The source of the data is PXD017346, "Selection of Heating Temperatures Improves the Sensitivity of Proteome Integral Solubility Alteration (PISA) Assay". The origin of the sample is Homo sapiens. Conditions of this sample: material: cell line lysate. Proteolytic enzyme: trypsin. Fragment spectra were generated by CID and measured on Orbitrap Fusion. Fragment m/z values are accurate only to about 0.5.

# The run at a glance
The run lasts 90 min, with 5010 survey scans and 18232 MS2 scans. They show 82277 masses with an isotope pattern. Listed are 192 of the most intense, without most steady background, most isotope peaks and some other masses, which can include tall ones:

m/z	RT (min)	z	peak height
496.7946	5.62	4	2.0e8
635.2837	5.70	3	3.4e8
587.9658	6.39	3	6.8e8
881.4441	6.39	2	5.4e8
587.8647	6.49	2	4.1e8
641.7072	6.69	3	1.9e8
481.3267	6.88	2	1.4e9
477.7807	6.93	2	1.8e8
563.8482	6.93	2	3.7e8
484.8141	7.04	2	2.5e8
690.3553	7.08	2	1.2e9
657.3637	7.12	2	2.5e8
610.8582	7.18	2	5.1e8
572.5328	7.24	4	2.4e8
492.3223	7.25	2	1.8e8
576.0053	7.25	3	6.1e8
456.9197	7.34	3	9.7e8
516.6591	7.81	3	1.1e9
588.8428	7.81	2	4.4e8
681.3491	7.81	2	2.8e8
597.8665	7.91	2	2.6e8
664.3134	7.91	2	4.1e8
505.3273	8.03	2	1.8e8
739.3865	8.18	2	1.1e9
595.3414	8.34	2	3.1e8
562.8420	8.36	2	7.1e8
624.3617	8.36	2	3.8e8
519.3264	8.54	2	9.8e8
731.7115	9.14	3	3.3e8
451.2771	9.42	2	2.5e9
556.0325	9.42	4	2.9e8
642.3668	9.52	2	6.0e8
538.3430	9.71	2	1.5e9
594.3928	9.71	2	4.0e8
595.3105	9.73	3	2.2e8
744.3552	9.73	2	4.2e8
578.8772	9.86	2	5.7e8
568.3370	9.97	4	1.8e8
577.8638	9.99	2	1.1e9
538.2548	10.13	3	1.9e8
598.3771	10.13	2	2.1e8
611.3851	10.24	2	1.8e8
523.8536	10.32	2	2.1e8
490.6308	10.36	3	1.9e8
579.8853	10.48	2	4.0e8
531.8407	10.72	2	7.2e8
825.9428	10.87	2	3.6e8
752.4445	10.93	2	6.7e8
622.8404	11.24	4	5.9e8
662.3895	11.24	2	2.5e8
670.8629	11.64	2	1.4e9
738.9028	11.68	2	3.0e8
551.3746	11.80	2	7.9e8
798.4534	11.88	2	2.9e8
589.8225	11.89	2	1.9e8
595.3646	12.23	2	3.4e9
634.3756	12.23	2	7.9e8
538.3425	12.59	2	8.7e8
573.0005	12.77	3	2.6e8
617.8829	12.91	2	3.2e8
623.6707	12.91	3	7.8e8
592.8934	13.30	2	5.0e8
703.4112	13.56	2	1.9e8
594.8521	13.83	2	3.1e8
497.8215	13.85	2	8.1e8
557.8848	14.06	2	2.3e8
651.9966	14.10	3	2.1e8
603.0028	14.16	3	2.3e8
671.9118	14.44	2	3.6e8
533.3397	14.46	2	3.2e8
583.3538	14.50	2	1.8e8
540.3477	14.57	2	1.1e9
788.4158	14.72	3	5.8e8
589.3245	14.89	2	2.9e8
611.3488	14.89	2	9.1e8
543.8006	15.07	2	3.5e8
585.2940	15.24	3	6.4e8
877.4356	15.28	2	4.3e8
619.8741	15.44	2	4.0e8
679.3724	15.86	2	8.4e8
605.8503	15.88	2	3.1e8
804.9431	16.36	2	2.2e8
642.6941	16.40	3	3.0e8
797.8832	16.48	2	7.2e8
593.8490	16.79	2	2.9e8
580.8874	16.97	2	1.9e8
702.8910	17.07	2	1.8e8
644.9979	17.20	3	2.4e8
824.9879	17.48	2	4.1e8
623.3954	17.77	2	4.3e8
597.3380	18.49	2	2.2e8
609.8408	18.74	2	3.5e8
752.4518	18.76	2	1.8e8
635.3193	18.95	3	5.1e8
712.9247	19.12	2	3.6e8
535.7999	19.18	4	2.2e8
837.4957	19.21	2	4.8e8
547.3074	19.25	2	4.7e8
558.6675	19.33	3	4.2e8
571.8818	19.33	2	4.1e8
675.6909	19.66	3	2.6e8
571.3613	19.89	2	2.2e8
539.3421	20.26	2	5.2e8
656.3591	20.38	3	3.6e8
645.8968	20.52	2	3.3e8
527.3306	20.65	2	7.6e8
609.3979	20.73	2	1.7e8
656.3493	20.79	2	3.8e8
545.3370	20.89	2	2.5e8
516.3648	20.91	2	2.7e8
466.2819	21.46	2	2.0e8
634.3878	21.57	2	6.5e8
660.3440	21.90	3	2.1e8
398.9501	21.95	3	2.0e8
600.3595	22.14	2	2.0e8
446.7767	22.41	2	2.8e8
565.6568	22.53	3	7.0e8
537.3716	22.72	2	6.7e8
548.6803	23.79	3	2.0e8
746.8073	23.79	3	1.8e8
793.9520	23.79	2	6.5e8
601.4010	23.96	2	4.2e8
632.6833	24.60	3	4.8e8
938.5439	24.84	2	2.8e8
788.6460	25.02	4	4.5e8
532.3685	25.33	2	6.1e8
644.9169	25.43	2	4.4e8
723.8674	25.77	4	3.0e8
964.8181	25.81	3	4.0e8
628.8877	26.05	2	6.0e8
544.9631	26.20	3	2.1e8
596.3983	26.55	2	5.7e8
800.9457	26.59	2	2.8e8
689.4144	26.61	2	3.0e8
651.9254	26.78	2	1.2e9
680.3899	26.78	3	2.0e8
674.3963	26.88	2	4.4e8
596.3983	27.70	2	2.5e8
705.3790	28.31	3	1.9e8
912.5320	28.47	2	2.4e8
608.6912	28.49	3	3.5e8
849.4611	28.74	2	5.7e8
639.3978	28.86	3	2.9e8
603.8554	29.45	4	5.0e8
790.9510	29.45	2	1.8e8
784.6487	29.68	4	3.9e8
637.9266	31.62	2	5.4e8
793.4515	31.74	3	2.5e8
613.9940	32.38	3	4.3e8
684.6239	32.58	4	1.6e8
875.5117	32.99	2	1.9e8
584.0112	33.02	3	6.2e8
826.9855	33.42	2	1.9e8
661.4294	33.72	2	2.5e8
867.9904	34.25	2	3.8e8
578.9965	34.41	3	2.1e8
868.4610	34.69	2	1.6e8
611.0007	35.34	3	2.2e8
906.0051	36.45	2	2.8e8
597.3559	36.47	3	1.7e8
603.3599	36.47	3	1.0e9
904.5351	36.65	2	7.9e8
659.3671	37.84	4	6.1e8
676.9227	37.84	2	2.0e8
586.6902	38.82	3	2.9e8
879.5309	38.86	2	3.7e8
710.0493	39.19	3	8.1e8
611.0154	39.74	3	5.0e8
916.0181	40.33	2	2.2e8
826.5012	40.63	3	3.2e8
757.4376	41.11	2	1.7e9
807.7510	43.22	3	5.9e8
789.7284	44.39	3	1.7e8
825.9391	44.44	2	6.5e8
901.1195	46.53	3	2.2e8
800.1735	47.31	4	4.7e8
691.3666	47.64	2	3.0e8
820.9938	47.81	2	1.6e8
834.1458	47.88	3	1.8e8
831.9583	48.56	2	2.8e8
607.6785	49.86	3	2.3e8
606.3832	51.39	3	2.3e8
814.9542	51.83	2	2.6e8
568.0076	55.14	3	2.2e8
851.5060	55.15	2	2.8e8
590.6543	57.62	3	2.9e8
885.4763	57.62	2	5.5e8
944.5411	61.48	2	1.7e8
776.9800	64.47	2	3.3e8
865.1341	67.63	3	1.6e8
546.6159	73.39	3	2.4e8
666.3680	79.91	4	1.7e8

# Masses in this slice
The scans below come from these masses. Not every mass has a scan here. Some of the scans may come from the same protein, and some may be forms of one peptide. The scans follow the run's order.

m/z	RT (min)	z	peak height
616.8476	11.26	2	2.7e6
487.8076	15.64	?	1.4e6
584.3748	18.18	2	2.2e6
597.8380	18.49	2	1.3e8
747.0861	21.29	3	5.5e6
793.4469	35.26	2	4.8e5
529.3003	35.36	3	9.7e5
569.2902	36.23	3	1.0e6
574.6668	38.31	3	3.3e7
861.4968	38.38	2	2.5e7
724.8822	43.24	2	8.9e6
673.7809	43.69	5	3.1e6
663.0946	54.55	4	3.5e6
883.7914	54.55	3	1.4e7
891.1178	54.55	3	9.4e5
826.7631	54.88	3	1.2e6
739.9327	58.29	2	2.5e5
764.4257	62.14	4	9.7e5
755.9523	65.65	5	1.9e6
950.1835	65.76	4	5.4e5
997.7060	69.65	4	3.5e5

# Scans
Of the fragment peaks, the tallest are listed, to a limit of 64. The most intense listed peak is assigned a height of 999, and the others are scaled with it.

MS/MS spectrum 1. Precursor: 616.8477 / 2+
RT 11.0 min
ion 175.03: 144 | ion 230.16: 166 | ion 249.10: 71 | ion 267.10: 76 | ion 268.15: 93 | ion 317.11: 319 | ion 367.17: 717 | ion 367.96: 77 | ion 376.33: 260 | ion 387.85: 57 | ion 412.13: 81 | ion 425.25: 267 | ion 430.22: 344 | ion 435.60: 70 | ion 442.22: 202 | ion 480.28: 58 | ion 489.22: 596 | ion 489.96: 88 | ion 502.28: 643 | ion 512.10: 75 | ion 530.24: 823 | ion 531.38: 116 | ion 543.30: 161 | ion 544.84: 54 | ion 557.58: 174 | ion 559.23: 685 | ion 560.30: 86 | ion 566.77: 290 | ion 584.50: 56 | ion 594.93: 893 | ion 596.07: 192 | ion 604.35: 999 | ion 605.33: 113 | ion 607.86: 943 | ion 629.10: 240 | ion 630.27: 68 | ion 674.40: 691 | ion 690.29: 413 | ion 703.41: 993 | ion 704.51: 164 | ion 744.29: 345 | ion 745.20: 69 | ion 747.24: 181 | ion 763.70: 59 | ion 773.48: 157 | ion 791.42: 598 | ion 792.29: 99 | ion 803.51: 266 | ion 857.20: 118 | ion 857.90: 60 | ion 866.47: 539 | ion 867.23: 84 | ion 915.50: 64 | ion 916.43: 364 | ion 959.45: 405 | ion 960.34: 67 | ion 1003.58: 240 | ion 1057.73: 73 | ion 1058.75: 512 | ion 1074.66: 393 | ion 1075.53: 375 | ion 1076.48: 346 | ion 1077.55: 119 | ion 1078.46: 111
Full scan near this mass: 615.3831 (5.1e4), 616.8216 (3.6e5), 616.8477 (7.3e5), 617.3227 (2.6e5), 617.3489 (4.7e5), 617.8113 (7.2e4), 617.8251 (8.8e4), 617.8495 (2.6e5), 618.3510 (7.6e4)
Leading candidate: [TMT6plex]-SLEMTPAVR (almost certain)
Peak assignments: y1 (175.03) | b1 (317.11) | b2-H2O (412.13) | y4-NH3 (425.25) | b2 (430.22) | y4 (442.22) | y5 (543.30) | b3 (559.23) | b3 isotope (560.30) | p-H2O^2+ (607.86) | y6 (674.40) | b4 (690.29) | b5 (791.42) | b5 isotope (792.29) | y8 (916.43) | b7 (959.45) | b7 isotope (960.34)

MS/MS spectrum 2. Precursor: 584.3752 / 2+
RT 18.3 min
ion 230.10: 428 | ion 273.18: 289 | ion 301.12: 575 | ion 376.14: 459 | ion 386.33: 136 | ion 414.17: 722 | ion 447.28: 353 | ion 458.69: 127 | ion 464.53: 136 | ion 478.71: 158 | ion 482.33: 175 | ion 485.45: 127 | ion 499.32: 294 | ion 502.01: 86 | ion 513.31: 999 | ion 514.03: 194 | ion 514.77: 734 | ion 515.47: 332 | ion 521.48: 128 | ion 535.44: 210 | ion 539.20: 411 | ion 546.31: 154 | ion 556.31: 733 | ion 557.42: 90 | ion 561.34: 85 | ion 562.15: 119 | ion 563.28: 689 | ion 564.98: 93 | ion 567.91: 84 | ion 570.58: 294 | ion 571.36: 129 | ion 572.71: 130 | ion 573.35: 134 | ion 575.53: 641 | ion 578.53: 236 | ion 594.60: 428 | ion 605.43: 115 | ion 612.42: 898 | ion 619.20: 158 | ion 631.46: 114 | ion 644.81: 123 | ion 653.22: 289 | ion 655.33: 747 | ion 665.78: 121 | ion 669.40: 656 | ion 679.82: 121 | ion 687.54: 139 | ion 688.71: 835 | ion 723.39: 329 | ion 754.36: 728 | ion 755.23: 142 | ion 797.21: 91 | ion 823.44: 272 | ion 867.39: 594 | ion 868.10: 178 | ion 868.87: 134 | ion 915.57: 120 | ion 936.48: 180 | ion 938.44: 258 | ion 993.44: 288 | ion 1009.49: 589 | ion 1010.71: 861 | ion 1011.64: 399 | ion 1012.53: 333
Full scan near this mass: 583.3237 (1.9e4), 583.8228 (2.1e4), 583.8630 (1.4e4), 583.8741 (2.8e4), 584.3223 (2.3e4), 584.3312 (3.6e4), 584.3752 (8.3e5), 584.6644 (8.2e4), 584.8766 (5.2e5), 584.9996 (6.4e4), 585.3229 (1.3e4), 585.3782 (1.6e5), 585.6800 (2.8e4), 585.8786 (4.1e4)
Leading candidate: [TMT6plex]-ALVVGPGLGR (almost certain)
Peak assignments: a1 (273.18) | b1 (301.12) | a2 (386.33) | b2 (414.17) | y5 (499.32) | b3 (513.31) | y6 (556.31) | y6 isotope (557.42) | p-H2O^2+ (575.53) | b4 (612.42) | y7 (655.33) | b5 (669.40) | y8 (754.36) | y8 isotope (755.23) | b7 (823.44) | y9 (867.39) | b8 (936.48) | b9 (993.44)

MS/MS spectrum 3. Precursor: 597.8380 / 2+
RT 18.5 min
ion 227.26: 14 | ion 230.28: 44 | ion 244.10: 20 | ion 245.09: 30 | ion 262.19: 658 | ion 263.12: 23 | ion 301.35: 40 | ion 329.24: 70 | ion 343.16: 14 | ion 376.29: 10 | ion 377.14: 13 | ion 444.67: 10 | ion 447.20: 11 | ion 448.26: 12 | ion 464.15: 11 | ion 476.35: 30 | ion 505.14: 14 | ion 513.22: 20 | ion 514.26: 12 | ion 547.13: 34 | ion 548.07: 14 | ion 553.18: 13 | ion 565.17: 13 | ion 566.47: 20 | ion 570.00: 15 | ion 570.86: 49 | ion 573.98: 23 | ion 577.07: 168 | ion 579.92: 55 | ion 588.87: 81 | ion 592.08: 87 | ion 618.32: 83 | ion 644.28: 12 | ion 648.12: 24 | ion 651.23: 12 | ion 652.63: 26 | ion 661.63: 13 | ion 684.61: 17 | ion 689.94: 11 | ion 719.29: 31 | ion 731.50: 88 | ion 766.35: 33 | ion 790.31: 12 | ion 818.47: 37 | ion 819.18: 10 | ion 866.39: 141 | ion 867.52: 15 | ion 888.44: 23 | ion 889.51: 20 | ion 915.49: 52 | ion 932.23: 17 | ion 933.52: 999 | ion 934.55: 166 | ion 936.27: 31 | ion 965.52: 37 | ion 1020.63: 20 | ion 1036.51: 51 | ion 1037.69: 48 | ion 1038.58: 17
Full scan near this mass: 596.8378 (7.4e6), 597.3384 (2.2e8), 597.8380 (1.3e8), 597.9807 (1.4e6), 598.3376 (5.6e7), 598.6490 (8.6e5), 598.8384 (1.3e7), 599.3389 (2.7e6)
Leading candidate: [TMT6plex]-VFAALSDSR (almost certain)
Peak assignments: y2-H2O (244.10) | y2-NH3 (245.09) | y2 (262.19) | a1 (301.35) | b1 (329.24) | b2 (476.35) | y5 (577.07) | p-H2O^2+ (588.87) | b4 (618.32) | y7 (719.29) | b5 (731.50) | b6 (818.47) | y8 (866.39) | y8 isotope (867.52) | b7-H2O (915.49) | b7 (933.52) | b7 isotope (934.55)

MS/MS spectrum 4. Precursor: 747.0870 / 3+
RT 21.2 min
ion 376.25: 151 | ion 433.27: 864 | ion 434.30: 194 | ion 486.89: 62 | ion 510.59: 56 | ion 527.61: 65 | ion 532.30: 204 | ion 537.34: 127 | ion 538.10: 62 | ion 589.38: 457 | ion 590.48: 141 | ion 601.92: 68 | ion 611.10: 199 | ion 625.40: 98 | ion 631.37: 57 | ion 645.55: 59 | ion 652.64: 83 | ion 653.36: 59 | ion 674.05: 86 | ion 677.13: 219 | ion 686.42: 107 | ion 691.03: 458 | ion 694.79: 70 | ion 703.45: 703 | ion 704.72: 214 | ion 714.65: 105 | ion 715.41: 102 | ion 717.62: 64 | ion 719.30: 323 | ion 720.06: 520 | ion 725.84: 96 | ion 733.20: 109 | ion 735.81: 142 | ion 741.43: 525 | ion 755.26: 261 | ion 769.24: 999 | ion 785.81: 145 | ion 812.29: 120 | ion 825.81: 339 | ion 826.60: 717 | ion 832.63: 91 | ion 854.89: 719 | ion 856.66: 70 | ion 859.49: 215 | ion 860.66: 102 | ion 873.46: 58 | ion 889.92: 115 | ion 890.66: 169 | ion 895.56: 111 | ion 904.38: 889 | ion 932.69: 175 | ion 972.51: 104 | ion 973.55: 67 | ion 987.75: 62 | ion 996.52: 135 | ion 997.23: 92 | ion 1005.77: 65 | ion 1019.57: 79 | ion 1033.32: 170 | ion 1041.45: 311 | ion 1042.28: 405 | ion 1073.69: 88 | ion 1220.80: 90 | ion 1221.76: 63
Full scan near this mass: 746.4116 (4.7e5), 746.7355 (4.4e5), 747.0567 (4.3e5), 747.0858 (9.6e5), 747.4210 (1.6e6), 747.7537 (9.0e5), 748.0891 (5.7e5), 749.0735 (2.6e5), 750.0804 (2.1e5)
Leading candidate: [TMT6plex]-QRPYVVTFC[Carbamidomethyl]GVNGVGK[TMT6plex] (almost certain)
Peak assignments: y1 (376.25) | y2 (433.27) | y2 isotope (434.30) | b6^2+ (486.89) | y8^2+ (510.59) | y3 (532.30) | b7^2+ (537.34) | y4 (589.38) | y4 isotope (590.48) | b8-H2O^2+ (601.92) | b8^2+ (611.10) | y10-H2O^2+ (625.40) | y5-NH3 (686.42) | b9^2+ (691.03) | y5 (703.45) | b10^2+ (719.30) | p-H2O^3+ (741.43) | b11^2+ (769.24) | b12^2+ (825.81) | b13^2+ (854.89) | y7 (859.49) | y7 isotope (860.66) | b5 (873.46) | b14^2+ (904.38) | b15^2+ or y15-H2O^2+ (932.69) | b6 (972.51) | b6 isotope (973.55) | y8 (1019.57) | b7 (1073.69) | b8 (1220.80) | b8 isotope (1221.76)

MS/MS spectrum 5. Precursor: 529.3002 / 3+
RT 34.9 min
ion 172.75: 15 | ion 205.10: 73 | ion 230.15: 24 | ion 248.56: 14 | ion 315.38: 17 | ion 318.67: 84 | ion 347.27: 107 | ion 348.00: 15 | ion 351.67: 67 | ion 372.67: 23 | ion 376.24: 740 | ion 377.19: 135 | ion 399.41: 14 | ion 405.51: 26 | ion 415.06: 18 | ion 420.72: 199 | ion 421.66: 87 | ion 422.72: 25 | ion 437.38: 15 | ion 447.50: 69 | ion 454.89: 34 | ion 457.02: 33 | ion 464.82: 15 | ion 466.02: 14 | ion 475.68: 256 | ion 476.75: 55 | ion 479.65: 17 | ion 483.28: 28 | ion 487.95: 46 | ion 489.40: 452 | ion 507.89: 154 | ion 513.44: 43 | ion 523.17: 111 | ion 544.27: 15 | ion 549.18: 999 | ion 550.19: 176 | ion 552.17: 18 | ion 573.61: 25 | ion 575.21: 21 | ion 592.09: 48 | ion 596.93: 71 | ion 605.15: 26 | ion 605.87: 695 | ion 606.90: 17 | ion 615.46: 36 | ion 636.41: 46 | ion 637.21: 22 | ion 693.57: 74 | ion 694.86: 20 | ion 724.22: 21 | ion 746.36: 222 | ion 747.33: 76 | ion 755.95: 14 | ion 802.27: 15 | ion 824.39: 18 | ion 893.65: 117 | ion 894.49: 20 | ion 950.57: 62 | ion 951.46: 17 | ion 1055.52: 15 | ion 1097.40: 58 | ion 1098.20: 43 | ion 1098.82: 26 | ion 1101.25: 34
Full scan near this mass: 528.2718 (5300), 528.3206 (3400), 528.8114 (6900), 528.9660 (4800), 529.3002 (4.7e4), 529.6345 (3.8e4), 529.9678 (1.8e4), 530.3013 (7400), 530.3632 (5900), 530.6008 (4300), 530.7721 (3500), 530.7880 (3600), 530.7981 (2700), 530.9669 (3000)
Leading candidate: [TMT6plex]-GTLGGMFGM[Oxidation]LK[TMT6plex] (almost certain)
Peak assignments: y3^2+ (318.67) | y4^2+ (347.27) | y1 (376.24) | y1 isotope (377.19) | y5^2+ (420.72) | b7^2+ (447.50) | b8^2+ (475.68) | b3-H2O (483.28) | y2 (489.40) | b9^2+ (549.18) | b10-H2O^2+ (596.93) | b10^2+ (605.87) | b5 (615.46) | y3 (636.41) | y4 (693.57) | b6 (746.36) | b6 isotope (747.33) | b7 (893.65) | b7 isotope (894.49) | b8 (950.57) | b8 isotope (951.46) | b9 (1097.40) | b9 isotope (1098.20)

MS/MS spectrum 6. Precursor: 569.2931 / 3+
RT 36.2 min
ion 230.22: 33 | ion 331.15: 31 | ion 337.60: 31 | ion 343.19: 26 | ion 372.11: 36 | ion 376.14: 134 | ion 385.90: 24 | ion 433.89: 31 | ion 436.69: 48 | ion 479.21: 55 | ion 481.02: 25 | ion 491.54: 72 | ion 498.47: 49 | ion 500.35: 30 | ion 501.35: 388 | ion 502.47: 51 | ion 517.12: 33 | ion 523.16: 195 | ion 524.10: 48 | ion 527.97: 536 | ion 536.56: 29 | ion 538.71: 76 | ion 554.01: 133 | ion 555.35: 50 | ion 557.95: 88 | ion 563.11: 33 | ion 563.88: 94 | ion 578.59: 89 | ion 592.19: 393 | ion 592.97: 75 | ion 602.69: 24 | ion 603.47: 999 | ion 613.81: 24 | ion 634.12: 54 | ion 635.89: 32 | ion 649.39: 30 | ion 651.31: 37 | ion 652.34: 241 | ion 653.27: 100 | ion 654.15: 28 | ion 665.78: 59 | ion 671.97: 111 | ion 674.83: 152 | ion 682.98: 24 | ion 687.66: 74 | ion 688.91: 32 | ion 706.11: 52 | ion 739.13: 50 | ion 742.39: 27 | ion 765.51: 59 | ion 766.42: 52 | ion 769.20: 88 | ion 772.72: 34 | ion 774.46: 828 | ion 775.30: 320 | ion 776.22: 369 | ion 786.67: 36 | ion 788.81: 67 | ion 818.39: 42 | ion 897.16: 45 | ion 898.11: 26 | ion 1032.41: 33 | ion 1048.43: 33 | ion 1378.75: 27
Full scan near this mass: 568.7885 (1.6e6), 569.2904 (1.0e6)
Leading candidate: unidentified

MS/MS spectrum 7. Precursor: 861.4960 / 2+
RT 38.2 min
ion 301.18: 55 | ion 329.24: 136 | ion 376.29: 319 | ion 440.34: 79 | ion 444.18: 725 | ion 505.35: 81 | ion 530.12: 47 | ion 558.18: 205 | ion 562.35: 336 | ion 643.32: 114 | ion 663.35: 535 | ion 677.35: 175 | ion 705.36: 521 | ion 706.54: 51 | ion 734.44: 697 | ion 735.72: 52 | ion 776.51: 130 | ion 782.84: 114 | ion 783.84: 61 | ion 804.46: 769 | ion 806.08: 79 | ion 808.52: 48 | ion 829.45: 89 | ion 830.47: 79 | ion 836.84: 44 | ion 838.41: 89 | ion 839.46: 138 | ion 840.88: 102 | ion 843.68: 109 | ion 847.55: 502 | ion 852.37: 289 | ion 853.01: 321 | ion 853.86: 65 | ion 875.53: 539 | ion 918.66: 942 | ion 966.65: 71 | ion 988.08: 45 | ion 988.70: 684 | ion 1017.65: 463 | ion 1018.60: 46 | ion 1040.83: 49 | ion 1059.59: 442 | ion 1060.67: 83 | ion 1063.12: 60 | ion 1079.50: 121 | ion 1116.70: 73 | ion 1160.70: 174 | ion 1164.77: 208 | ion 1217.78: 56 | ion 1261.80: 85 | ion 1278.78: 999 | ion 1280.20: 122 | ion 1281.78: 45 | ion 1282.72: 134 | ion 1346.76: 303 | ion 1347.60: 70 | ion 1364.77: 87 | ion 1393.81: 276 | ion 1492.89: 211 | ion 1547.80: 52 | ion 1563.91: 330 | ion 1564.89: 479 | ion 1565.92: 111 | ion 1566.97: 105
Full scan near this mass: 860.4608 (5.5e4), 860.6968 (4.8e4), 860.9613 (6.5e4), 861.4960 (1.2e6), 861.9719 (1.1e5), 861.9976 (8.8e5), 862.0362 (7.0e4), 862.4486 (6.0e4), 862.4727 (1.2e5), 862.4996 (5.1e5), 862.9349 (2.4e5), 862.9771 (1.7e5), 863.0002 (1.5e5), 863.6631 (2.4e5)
Leading candidate: [TMT6plex]-VDNFVALATGEK[TMT6plex] (almost certain)
Peak assignments: a1 (301.18) | b1 (329.24) | y1 (376.29) | b2 (444.18) | y2 (505.35) | b3 (558.18) | y3 (562.35) | y4 (663.35) | a4 (677.35) | b4 (705.36) | b4 isotope (706.54) | y5 (734.44) | a5 (776.51) | b5 (804.46) | y6-H2O (829.45) | y6 (847.55) | p-H2O^2+ (852.37) | b6 (875.53) | y7 (918.66) | b7 (988.70) | y8 (1017.65) | y8 isotope (1018.60) | b8 (1059.59) | b8 isotope (1060.67) | b9 (1160.70) | y9 (1164.77) | b10 (1217.78) | y10-NH3 (1261.80) | y10 (1278.78) | b11 (1346.76) | b11 isotope (1347.60) | y11 (1393.81)

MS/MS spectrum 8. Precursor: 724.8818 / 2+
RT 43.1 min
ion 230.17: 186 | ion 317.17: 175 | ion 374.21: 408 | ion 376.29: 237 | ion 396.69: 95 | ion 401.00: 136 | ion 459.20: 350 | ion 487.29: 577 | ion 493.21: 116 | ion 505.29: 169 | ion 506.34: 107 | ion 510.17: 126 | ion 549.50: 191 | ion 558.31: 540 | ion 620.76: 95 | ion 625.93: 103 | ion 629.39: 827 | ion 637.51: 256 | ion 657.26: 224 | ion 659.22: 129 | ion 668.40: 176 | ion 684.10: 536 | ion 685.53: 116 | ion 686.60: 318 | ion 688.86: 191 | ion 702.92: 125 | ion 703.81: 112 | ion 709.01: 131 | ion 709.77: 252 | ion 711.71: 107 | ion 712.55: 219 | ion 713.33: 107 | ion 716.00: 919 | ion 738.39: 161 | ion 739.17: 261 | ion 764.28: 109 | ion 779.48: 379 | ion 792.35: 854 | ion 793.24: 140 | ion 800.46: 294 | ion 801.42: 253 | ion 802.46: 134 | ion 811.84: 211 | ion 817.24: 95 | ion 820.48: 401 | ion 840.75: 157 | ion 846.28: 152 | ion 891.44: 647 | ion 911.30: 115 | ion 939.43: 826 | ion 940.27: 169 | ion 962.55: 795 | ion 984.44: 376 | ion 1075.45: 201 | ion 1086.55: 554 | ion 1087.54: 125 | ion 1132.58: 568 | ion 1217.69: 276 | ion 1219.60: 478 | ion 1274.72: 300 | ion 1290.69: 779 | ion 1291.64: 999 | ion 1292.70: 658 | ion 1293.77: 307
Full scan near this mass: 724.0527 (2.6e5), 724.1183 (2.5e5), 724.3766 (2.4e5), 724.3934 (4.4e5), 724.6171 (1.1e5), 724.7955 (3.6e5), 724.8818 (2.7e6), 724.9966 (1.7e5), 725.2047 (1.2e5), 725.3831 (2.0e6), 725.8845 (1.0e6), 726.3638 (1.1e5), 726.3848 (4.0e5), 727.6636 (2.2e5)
Leading candidate: [TMT6plex]-SGLAAYFFMGR (almost certain)
Peak assignments: b1 (317.17) | b2 (374.21) | a3 (459.20) | b3 (487.29) | y4-NH3 (493.21) | y4 (510.17) | b4 (558.31) | b5 (629.39) | y5 (657.26) | p-H2O^2+ (716.00) | b6 (792.35) | b6 isotope (793.24) | y6 (820.48) | y7 (891.44) | b7 (939.43) | b7 isotope (940.27) | y8 (962.55) | y9 (1075.45) | b8 (1086.55) | b8 isotope (1087.54) | y10 (1132.58) | b9 (1217.69) | b10 (1274.72)

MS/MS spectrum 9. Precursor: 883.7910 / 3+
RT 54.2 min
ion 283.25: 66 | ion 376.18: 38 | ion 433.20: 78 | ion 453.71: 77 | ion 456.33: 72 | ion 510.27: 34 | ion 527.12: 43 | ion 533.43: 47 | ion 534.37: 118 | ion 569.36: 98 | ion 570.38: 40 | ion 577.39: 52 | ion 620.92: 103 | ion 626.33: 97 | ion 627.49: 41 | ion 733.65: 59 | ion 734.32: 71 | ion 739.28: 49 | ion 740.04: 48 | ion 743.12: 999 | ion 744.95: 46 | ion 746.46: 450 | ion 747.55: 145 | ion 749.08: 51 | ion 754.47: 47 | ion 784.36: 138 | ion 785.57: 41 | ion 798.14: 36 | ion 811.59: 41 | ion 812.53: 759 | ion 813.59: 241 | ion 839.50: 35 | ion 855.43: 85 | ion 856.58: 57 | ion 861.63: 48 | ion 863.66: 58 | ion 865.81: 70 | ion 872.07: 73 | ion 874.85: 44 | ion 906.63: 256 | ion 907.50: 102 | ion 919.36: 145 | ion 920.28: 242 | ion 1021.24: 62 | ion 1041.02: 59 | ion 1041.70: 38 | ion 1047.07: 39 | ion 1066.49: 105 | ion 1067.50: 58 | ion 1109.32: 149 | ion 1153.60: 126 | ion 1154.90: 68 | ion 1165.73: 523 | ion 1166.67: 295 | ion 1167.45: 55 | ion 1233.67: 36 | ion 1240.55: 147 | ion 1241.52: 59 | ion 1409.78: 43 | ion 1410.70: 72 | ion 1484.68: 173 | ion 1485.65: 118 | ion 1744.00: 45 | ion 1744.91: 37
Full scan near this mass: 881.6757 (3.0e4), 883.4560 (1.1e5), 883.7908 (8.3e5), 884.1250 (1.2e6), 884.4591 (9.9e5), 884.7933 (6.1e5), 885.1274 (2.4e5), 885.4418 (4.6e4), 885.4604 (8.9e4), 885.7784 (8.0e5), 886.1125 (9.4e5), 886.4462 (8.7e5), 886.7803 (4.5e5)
Leading candidate: [TMT6plex]-LLLGWAPGQPFSSC[Carbamidomethyl]C[Carbamidomethyl]PDTGK[TMT6plex] (almost certain)
Peak assignments: y1 (376.18) | y2 (433.20) | y6^2+ (453.71) | b2 (456.33) | y3 (534.37) | b3 (569.36) | b3 isotope (570.38) | y8^2+ (577.39) | y9^2+ (620.92) | b4 (626.33) | b4 isotope (627.49) | y11^2+ (743.12) | y5 (746.46) | y5 isotope (747.55) | b12^2+ (749.08) | b5 (812.53) | b5 isotope (813.59) | b14-H2O^2+ (863.66) | y6 (906.63) | y6 isotope (907.50) | y15^2+ (919.36) | y17^2+ (1041.02) | y7 (1066.49) | y7 isotope (1067.50) | b18^2+ (1109.32) | y8 (1153.60) | b9 (1165.73) | b9 isotope (1166.67) | y9 (1240.55) | y9 isotope (1241.52) | b11 (1409.78) | y11 (1484.68) | y11 isotope (1485.65) | b14 (1744.00) | b14 isotope (1744.91)

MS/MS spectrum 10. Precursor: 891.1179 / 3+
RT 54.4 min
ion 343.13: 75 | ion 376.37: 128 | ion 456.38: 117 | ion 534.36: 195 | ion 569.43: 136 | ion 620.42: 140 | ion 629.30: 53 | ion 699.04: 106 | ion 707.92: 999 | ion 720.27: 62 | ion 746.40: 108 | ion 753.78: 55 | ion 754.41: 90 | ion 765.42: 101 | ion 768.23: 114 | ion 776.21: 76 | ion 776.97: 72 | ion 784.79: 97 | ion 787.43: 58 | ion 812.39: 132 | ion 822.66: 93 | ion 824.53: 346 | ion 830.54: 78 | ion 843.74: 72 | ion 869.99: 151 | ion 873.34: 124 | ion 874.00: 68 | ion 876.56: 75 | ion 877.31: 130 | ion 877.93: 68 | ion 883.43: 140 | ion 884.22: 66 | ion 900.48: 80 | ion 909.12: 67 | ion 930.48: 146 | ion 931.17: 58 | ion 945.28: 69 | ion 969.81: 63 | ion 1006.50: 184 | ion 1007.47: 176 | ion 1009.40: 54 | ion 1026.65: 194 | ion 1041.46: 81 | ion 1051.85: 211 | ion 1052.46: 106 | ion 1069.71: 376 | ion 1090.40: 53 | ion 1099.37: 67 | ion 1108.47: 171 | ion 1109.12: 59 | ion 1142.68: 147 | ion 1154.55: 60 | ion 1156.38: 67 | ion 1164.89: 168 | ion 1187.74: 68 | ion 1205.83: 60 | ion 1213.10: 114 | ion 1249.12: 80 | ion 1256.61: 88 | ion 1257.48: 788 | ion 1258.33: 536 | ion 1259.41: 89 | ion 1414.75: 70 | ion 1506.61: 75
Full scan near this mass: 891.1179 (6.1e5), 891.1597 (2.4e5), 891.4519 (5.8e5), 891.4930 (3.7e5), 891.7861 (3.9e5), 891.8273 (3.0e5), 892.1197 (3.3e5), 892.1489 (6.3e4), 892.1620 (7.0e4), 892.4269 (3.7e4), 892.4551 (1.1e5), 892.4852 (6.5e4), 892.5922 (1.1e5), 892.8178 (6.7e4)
Leading candidate: [TMT6plex]-LLLGWAPGQPFSSC[Carbamidomethyl]C[Carbamidomethyl]PDTGK[TMT6plex] with a sodium ion in place of a proton (+21.982 Da) (unlocalised) (about even)
Peak assignments: b1 (343.13) | y1 (376.37) | b2 (456.38) | y3 (534.36) | b3 (569.43) | y11^2+ (753.78) | y5 (768.23) | b5 (812.39) | b6 (883.43) | y15^2+ (930.48) | y17^2+ (1051.85) | b17^2+ (1069.71) | y18^2+ (1108.47) | y19^2+ (1164.89) | y11 (1506.61)

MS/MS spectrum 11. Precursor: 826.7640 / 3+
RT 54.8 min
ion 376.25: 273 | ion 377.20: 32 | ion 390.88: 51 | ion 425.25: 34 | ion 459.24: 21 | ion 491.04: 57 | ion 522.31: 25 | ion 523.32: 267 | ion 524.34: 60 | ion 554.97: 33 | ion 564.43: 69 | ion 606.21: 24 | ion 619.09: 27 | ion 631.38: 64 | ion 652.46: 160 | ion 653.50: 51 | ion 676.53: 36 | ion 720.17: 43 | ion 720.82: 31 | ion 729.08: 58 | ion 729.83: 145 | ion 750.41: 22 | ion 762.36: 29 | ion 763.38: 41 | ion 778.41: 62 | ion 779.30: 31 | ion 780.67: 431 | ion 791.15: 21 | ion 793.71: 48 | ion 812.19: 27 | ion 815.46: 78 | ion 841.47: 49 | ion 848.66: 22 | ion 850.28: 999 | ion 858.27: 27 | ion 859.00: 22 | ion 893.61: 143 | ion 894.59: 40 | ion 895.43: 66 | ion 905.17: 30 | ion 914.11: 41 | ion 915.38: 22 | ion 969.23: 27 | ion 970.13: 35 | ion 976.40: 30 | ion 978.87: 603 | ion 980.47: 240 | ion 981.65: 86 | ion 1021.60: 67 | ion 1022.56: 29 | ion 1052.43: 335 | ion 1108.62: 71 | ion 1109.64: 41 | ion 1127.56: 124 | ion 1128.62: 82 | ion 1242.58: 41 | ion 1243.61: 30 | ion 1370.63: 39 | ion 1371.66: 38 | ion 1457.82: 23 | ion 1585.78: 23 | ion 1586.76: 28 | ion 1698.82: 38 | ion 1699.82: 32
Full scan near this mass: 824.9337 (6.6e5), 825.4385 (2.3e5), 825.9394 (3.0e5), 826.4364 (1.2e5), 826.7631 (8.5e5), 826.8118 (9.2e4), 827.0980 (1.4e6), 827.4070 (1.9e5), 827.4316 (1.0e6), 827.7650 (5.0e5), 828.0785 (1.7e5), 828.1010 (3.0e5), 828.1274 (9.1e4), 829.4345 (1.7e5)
Leading candidate: [TMT6plex]-TSNVFAMFDQSQIQEFK[TMT6plex] (almost certain)
Peak assignments: y1 (376.25) | y1 isotope (377.20) | y4^2+ (390.88) | y2 (523.32) | y2 isotope (524.34) | b8^2+ (564.43) | b4 (631.38) | y3 (652.46) | y3 isotope (653.50) | y9^2+ (676.53) | b11^2+ (729.83) | y4-H2O (762.36) | y4-NH3 (763.38) | b5 (778.41) | b5 isotope (779.30) | y4 (780.67) | y11^2+ (815.46) | b13^2+ (850.28) | y5 (893.61) | y5 isotope (894.59) | b14^2+ (914.11) | b15^2+ (978.87) | b7 (980.47) | b7 isotope (981.65) | y6 (1021.60) | y6 isotope (1022.56) | b16^2+ (1052.43) | y7 (1108.62) | b8 (1127.56) | b8 isotope (1128.62) | b9 (1242.58) | b9 isotope (1243.61) | b10 (1370.63) | b10 isotope (1371.66) | b11 (1457.82) | b12 (1585.78) | b12 isotope (1586.76) | b13 (1698.82) | b13 isotope (1699.82)

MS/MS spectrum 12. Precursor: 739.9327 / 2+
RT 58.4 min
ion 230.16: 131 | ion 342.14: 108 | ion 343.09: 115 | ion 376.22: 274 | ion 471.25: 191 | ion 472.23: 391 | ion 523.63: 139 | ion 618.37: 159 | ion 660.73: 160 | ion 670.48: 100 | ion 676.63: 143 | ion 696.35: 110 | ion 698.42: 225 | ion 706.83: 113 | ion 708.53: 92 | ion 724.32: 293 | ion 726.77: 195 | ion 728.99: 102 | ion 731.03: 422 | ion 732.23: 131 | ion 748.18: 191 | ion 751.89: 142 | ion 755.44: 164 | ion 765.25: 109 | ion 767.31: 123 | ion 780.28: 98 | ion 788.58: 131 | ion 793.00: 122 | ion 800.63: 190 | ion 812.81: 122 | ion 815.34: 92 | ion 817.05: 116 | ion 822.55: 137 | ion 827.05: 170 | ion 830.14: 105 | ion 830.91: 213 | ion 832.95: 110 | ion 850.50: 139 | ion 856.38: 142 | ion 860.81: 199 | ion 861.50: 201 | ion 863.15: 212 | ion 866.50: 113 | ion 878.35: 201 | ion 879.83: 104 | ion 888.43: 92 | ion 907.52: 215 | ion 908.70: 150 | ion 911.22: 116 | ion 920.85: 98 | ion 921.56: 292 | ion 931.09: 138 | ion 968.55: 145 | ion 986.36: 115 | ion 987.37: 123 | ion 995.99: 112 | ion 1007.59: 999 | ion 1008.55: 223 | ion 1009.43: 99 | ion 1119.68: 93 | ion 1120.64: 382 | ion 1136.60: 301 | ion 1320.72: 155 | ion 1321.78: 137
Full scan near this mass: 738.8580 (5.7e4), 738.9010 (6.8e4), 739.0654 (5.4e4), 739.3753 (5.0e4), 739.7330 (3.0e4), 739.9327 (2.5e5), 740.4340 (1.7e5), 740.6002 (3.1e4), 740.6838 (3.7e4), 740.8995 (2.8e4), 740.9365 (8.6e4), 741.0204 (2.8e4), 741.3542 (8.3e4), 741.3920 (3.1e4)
Leading candidate: [TMT6plex]-LQFLFELPSR (almost certain)
Peak assignments: y3-NH3 (342.14) | b1 (343.09) | b2 (471.25) | y4 (472.23) | b3 (618.37) | p-H2O^2+ (731.03) | a5 (850.50) | y7 (861.50) | b6 (1007.59) | y8 (1008.55) | y8 isotope (1009.43) | b7 (1120.64) | y9 (1136.60)

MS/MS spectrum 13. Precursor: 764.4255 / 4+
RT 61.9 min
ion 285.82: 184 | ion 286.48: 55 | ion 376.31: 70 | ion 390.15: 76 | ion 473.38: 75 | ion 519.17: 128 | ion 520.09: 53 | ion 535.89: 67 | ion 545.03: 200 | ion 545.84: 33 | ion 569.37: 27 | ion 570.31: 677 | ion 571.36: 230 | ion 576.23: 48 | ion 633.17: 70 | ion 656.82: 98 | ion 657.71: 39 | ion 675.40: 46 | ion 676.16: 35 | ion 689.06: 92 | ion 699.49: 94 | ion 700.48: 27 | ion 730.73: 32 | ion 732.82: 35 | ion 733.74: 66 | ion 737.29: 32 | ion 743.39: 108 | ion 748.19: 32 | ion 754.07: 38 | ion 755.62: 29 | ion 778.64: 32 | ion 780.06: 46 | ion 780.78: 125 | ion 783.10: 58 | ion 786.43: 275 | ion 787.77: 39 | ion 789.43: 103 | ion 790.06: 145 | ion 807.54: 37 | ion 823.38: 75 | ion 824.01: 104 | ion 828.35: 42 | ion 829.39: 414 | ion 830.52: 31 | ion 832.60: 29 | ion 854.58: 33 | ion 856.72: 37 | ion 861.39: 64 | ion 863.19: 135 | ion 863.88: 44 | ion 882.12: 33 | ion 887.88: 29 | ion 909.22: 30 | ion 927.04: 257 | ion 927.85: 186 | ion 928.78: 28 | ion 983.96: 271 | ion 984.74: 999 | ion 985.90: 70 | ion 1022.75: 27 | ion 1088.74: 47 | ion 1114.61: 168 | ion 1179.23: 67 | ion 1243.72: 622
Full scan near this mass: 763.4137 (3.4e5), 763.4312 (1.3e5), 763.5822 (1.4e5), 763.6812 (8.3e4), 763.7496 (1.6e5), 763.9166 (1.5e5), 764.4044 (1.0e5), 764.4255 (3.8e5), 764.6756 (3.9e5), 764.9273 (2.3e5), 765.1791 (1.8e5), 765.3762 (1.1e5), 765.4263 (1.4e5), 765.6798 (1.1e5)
Leading candidate: [TMT6plex]-K[TMT6plex]YEPIFLDIFQNPYEEPPK[TMT6plex] (almost certain)
Peak assignments: y3^2+ (285.82) | y1 (376.31) | y2 (473.38) | y7^2+ (545.03) | y3 (570.31) | y3 isotope (571.36) | y4 (699.49) | y4 isotope (700.48) | b9-H2O^2+ (780.78) | b9^2+ (789.43) | b10^2+ (863.19) | b11^2+ (927.04) | b12^2+ or y14^2+ (983.96) | b14^2+ (1114.61)

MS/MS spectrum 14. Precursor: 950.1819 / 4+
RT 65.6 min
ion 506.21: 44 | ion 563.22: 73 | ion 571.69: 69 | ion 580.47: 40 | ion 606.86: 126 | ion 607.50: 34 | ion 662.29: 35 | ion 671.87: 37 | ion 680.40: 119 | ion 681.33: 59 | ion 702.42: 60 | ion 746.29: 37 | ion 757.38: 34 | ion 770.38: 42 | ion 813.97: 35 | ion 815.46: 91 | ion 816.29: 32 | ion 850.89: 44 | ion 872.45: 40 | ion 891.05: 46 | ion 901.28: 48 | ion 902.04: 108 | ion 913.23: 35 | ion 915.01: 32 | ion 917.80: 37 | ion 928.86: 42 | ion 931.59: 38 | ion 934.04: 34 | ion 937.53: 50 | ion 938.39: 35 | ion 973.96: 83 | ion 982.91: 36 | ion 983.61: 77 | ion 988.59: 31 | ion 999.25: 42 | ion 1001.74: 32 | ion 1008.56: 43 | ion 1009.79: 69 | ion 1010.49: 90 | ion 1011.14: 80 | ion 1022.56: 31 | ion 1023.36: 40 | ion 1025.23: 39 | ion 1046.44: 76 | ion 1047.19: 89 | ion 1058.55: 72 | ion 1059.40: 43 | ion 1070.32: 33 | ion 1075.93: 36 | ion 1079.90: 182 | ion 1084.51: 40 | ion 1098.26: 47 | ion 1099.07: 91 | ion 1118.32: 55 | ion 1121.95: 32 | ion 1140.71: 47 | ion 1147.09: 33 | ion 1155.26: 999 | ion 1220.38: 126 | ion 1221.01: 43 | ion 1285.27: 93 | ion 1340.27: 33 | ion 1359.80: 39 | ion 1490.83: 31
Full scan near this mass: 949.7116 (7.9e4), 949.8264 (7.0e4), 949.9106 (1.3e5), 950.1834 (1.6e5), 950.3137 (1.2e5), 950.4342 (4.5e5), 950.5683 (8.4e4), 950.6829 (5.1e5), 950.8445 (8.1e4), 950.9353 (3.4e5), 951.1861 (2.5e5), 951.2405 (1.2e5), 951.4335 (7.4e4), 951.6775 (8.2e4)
Leading candidate: [TMT6plex]-AGC[Carbamidomethyl]ALLGGETAEMPDMYPPGEYDLAGFAVGAMER with a sodium ion in place of a proton (+21.982 Da); the site is not settled (about even)
Peak assignments: y4 (506.21) | y5 (563.22) | y6 (662.29) | b12^2+ (680.40) | b5 (702.42) | b6 (815.46) | b6 isotope (816.29) | b7 (872.45) | y9 (937.53) | y9 isotope (938.39) | y18-H2O^2+ (973.96) | y18^2+ (982.91) | y10 (1008.56) | b18^2+ (1047.19) | b9 (1058.55) | b9 isotope (1059.40) | y22^2+ (1220.38) | b12 (1359.80) | b13 (1490.83)

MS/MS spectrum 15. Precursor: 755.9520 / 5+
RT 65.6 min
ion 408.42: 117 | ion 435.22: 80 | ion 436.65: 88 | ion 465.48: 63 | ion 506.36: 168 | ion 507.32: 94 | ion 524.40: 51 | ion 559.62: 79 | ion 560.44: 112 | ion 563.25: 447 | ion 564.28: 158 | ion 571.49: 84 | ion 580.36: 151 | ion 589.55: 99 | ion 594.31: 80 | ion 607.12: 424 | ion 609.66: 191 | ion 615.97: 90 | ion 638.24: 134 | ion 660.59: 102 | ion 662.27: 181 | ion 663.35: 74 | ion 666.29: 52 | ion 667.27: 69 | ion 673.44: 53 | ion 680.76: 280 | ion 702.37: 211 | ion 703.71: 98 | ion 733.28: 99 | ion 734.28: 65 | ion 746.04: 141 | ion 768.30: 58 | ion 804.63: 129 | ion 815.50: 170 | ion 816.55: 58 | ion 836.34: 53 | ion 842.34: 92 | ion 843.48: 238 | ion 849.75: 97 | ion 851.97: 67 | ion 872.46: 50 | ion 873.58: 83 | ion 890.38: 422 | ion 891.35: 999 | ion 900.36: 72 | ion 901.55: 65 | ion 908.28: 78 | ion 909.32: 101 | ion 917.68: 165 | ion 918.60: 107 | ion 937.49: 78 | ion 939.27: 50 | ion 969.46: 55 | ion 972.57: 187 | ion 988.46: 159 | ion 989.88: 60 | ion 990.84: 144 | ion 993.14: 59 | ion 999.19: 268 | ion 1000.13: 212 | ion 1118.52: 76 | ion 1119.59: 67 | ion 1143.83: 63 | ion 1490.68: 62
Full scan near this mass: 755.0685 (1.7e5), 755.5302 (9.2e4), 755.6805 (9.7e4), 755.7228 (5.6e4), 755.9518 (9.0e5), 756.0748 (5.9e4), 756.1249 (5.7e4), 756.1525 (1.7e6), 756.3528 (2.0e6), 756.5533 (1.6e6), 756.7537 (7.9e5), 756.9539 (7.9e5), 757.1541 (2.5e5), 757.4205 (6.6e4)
Leading candidate: [TMT6plex]-AGC[Carbamidomethyl]ALLGGETAEMPDMYPPGEYDLAGFAVGAMER (highly likely)
Peak assignments: b6^2+ (408.42) | y3 (435.22) | y4 (506.36) | y5 (563.25) | y5 isotope (564.28) | b10^2+ (580.36) | b11^2+ (615.97) | y6 (662.27) | y6 isotope (663.35) | b5 (702.37) | y7 (733.28) | b13^2+ (746.04) | b6 (815.50) | b6 isotope (816.55) | b7 (872.46) | y17^2+ (890.38) | y9 (937.49) | b17-H2O^2+ (989.88) | b17^2+ (999.19) | b13 (1490.68)

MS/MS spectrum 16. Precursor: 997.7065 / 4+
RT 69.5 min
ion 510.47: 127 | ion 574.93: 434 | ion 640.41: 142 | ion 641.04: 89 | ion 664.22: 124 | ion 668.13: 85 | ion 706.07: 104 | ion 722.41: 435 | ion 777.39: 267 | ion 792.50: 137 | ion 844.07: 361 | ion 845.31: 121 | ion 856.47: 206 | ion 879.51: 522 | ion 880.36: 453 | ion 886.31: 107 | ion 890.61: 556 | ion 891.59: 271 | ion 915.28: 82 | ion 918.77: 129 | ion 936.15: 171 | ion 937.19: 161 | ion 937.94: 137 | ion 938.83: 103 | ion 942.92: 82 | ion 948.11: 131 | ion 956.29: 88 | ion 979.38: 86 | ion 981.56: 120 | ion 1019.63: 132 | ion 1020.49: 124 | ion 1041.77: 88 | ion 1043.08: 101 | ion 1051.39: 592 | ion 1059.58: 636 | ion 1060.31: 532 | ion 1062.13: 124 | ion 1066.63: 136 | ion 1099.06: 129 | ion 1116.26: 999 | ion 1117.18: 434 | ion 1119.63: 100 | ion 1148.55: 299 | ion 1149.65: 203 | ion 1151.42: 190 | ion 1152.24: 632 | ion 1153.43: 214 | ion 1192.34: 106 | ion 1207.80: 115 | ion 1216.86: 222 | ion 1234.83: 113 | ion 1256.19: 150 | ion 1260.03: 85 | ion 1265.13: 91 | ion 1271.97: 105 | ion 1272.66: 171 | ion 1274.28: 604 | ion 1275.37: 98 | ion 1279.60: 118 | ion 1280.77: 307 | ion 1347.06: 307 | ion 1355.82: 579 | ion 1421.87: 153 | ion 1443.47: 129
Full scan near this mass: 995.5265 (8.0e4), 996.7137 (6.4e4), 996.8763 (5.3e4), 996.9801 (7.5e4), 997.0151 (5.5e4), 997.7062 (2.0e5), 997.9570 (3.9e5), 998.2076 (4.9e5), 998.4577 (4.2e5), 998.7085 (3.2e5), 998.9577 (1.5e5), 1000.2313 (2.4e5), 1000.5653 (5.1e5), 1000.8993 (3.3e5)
Leading candidate: [TMT6plex]-AEAYLIEEMYDEAIQDYETAQEHNENDQQIR (highly likely)
Peak assignments: b8^2+ (574.93) | b4 (664.22) | y11^2+ (706.07) | b5 (777.39) | y14^2+ (856.47) | b6 (890.61) | b6 isotope (891.59) | b7 (1019.63) | y17^2+ (1059.58) | y18^2+ (1116.26) | b8 (1148.55) | b8 isotope (1149.65) | y19^2+ (1151.42) | b9 (1279.60) | b20-H2O^2+ (1280.77)

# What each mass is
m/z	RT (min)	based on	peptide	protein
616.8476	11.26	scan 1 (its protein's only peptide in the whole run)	[TMT6plex]-SLEMTPAVR	HMOX1 (rests on one peptide)
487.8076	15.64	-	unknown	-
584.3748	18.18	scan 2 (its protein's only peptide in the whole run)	[TMT6plex]-ALVVGPGLGR	NAXD (rests on one peptide)
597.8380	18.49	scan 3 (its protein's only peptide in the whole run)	[TMT6plex]-VFAALSDSR	CDC42BPG (rests on one peptide)
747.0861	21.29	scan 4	[TMT6plex]-QRPYVVTFC[Carbamidomethyl]GVNGVGK[TMT6plex]	SRPRA
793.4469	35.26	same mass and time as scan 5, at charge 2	[TMT6plex]-GTLGGMFGM[Oxidation]LK[TMT6plex]	SRPRA
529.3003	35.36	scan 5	[TMT6plex]-GTLGGMFGM[Oxidation]LK[TMT6plex]	SRPRA
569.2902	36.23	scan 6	unknown	-
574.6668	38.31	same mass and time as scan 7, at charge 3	[TMT6plex]-VDNFVALATGEK[TMT6plex]	PPIB
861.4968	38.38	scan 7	[TMT6plex]-VDNFVALATGEK[TMT6plex]	PPIB
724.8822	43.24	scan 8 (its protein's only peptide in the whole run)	[TMT6plex]-SGLAAYFFMGR	CMTM6 (rests on one peptide)
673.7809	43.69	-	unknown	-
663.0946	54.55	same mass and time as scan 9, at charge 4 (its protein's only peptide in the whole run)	[TMT6plex]-LLLGWAPGQPFSSC[Carbamidomethyl]C[Carbamidomethyl]PDTGK[TMT6plex]	DPH2 (rests on one peptide)
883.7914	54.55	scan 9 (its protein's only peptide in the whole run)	[TMT6plex]-LLLGWAPGQPFSSC[Carbamidomethyl]C[Carbamidomethyl]PDTGK[TMT6plex]	DPH2 (rests on one peptide)
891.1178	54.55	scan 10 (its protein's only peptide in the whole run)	[TMT6plex]-LLLGWAPGQPFSSC[Carbamidomethyl]C[Carbamidomethyl]PDTGK[TMT6plex], carrying a sodium ion in place of a proton (+21.982 Da) at an undetermined site (only a guess)	DPH2, if the peptide is right (rests on one peptide)
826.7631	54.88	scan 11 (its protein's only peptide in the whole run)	[TMT6plex]-TSNVFAMFDQSQIQEFK[TMT6plex]	MYL12A (or a close relative) (rests on one peptide)
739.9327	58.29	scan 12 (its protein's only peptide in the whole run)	[TMT6plex]-LQFLFELPSR	VPS51 (rests on one peptide)
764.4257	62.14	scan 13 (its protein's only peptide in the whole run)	[TMT6plex]-K[TMT6plex]YEPIFLDIFQNPYEEPPK[TMT6plex]	RBL1 (rests on one peptide)
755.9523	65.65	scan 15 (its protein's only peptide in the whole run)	[TMT6plex]-AGC[Carbamidomethyl]ALLGGETAEMPDMYPPGEYDLAGFAVGAMER	GART (rests on one peptide)
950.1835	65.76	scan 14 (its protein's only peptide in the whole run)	[TMT6plex]-AGC[Carbamidomethyl]ALLGGETAEMPDMYPPGEYDLAGFAVGAMER + a sodium ion in place of a proton (+21.982 Da) (site open) (only a guess)	GART, if the peptide is right (rests on one peptide)
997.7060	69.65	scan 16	[TMT6plex]-AEAYLIEEMYDEAIQDYETAQEHNENDQQIR	DNAJC3

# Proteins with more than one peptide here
- Scans 4 and 5: 2 peptides of Signal recognition particle receptor subunit alpha (SRPRA, P08240). These scans cover residues 315-325 and 416-431 of its 638 residues.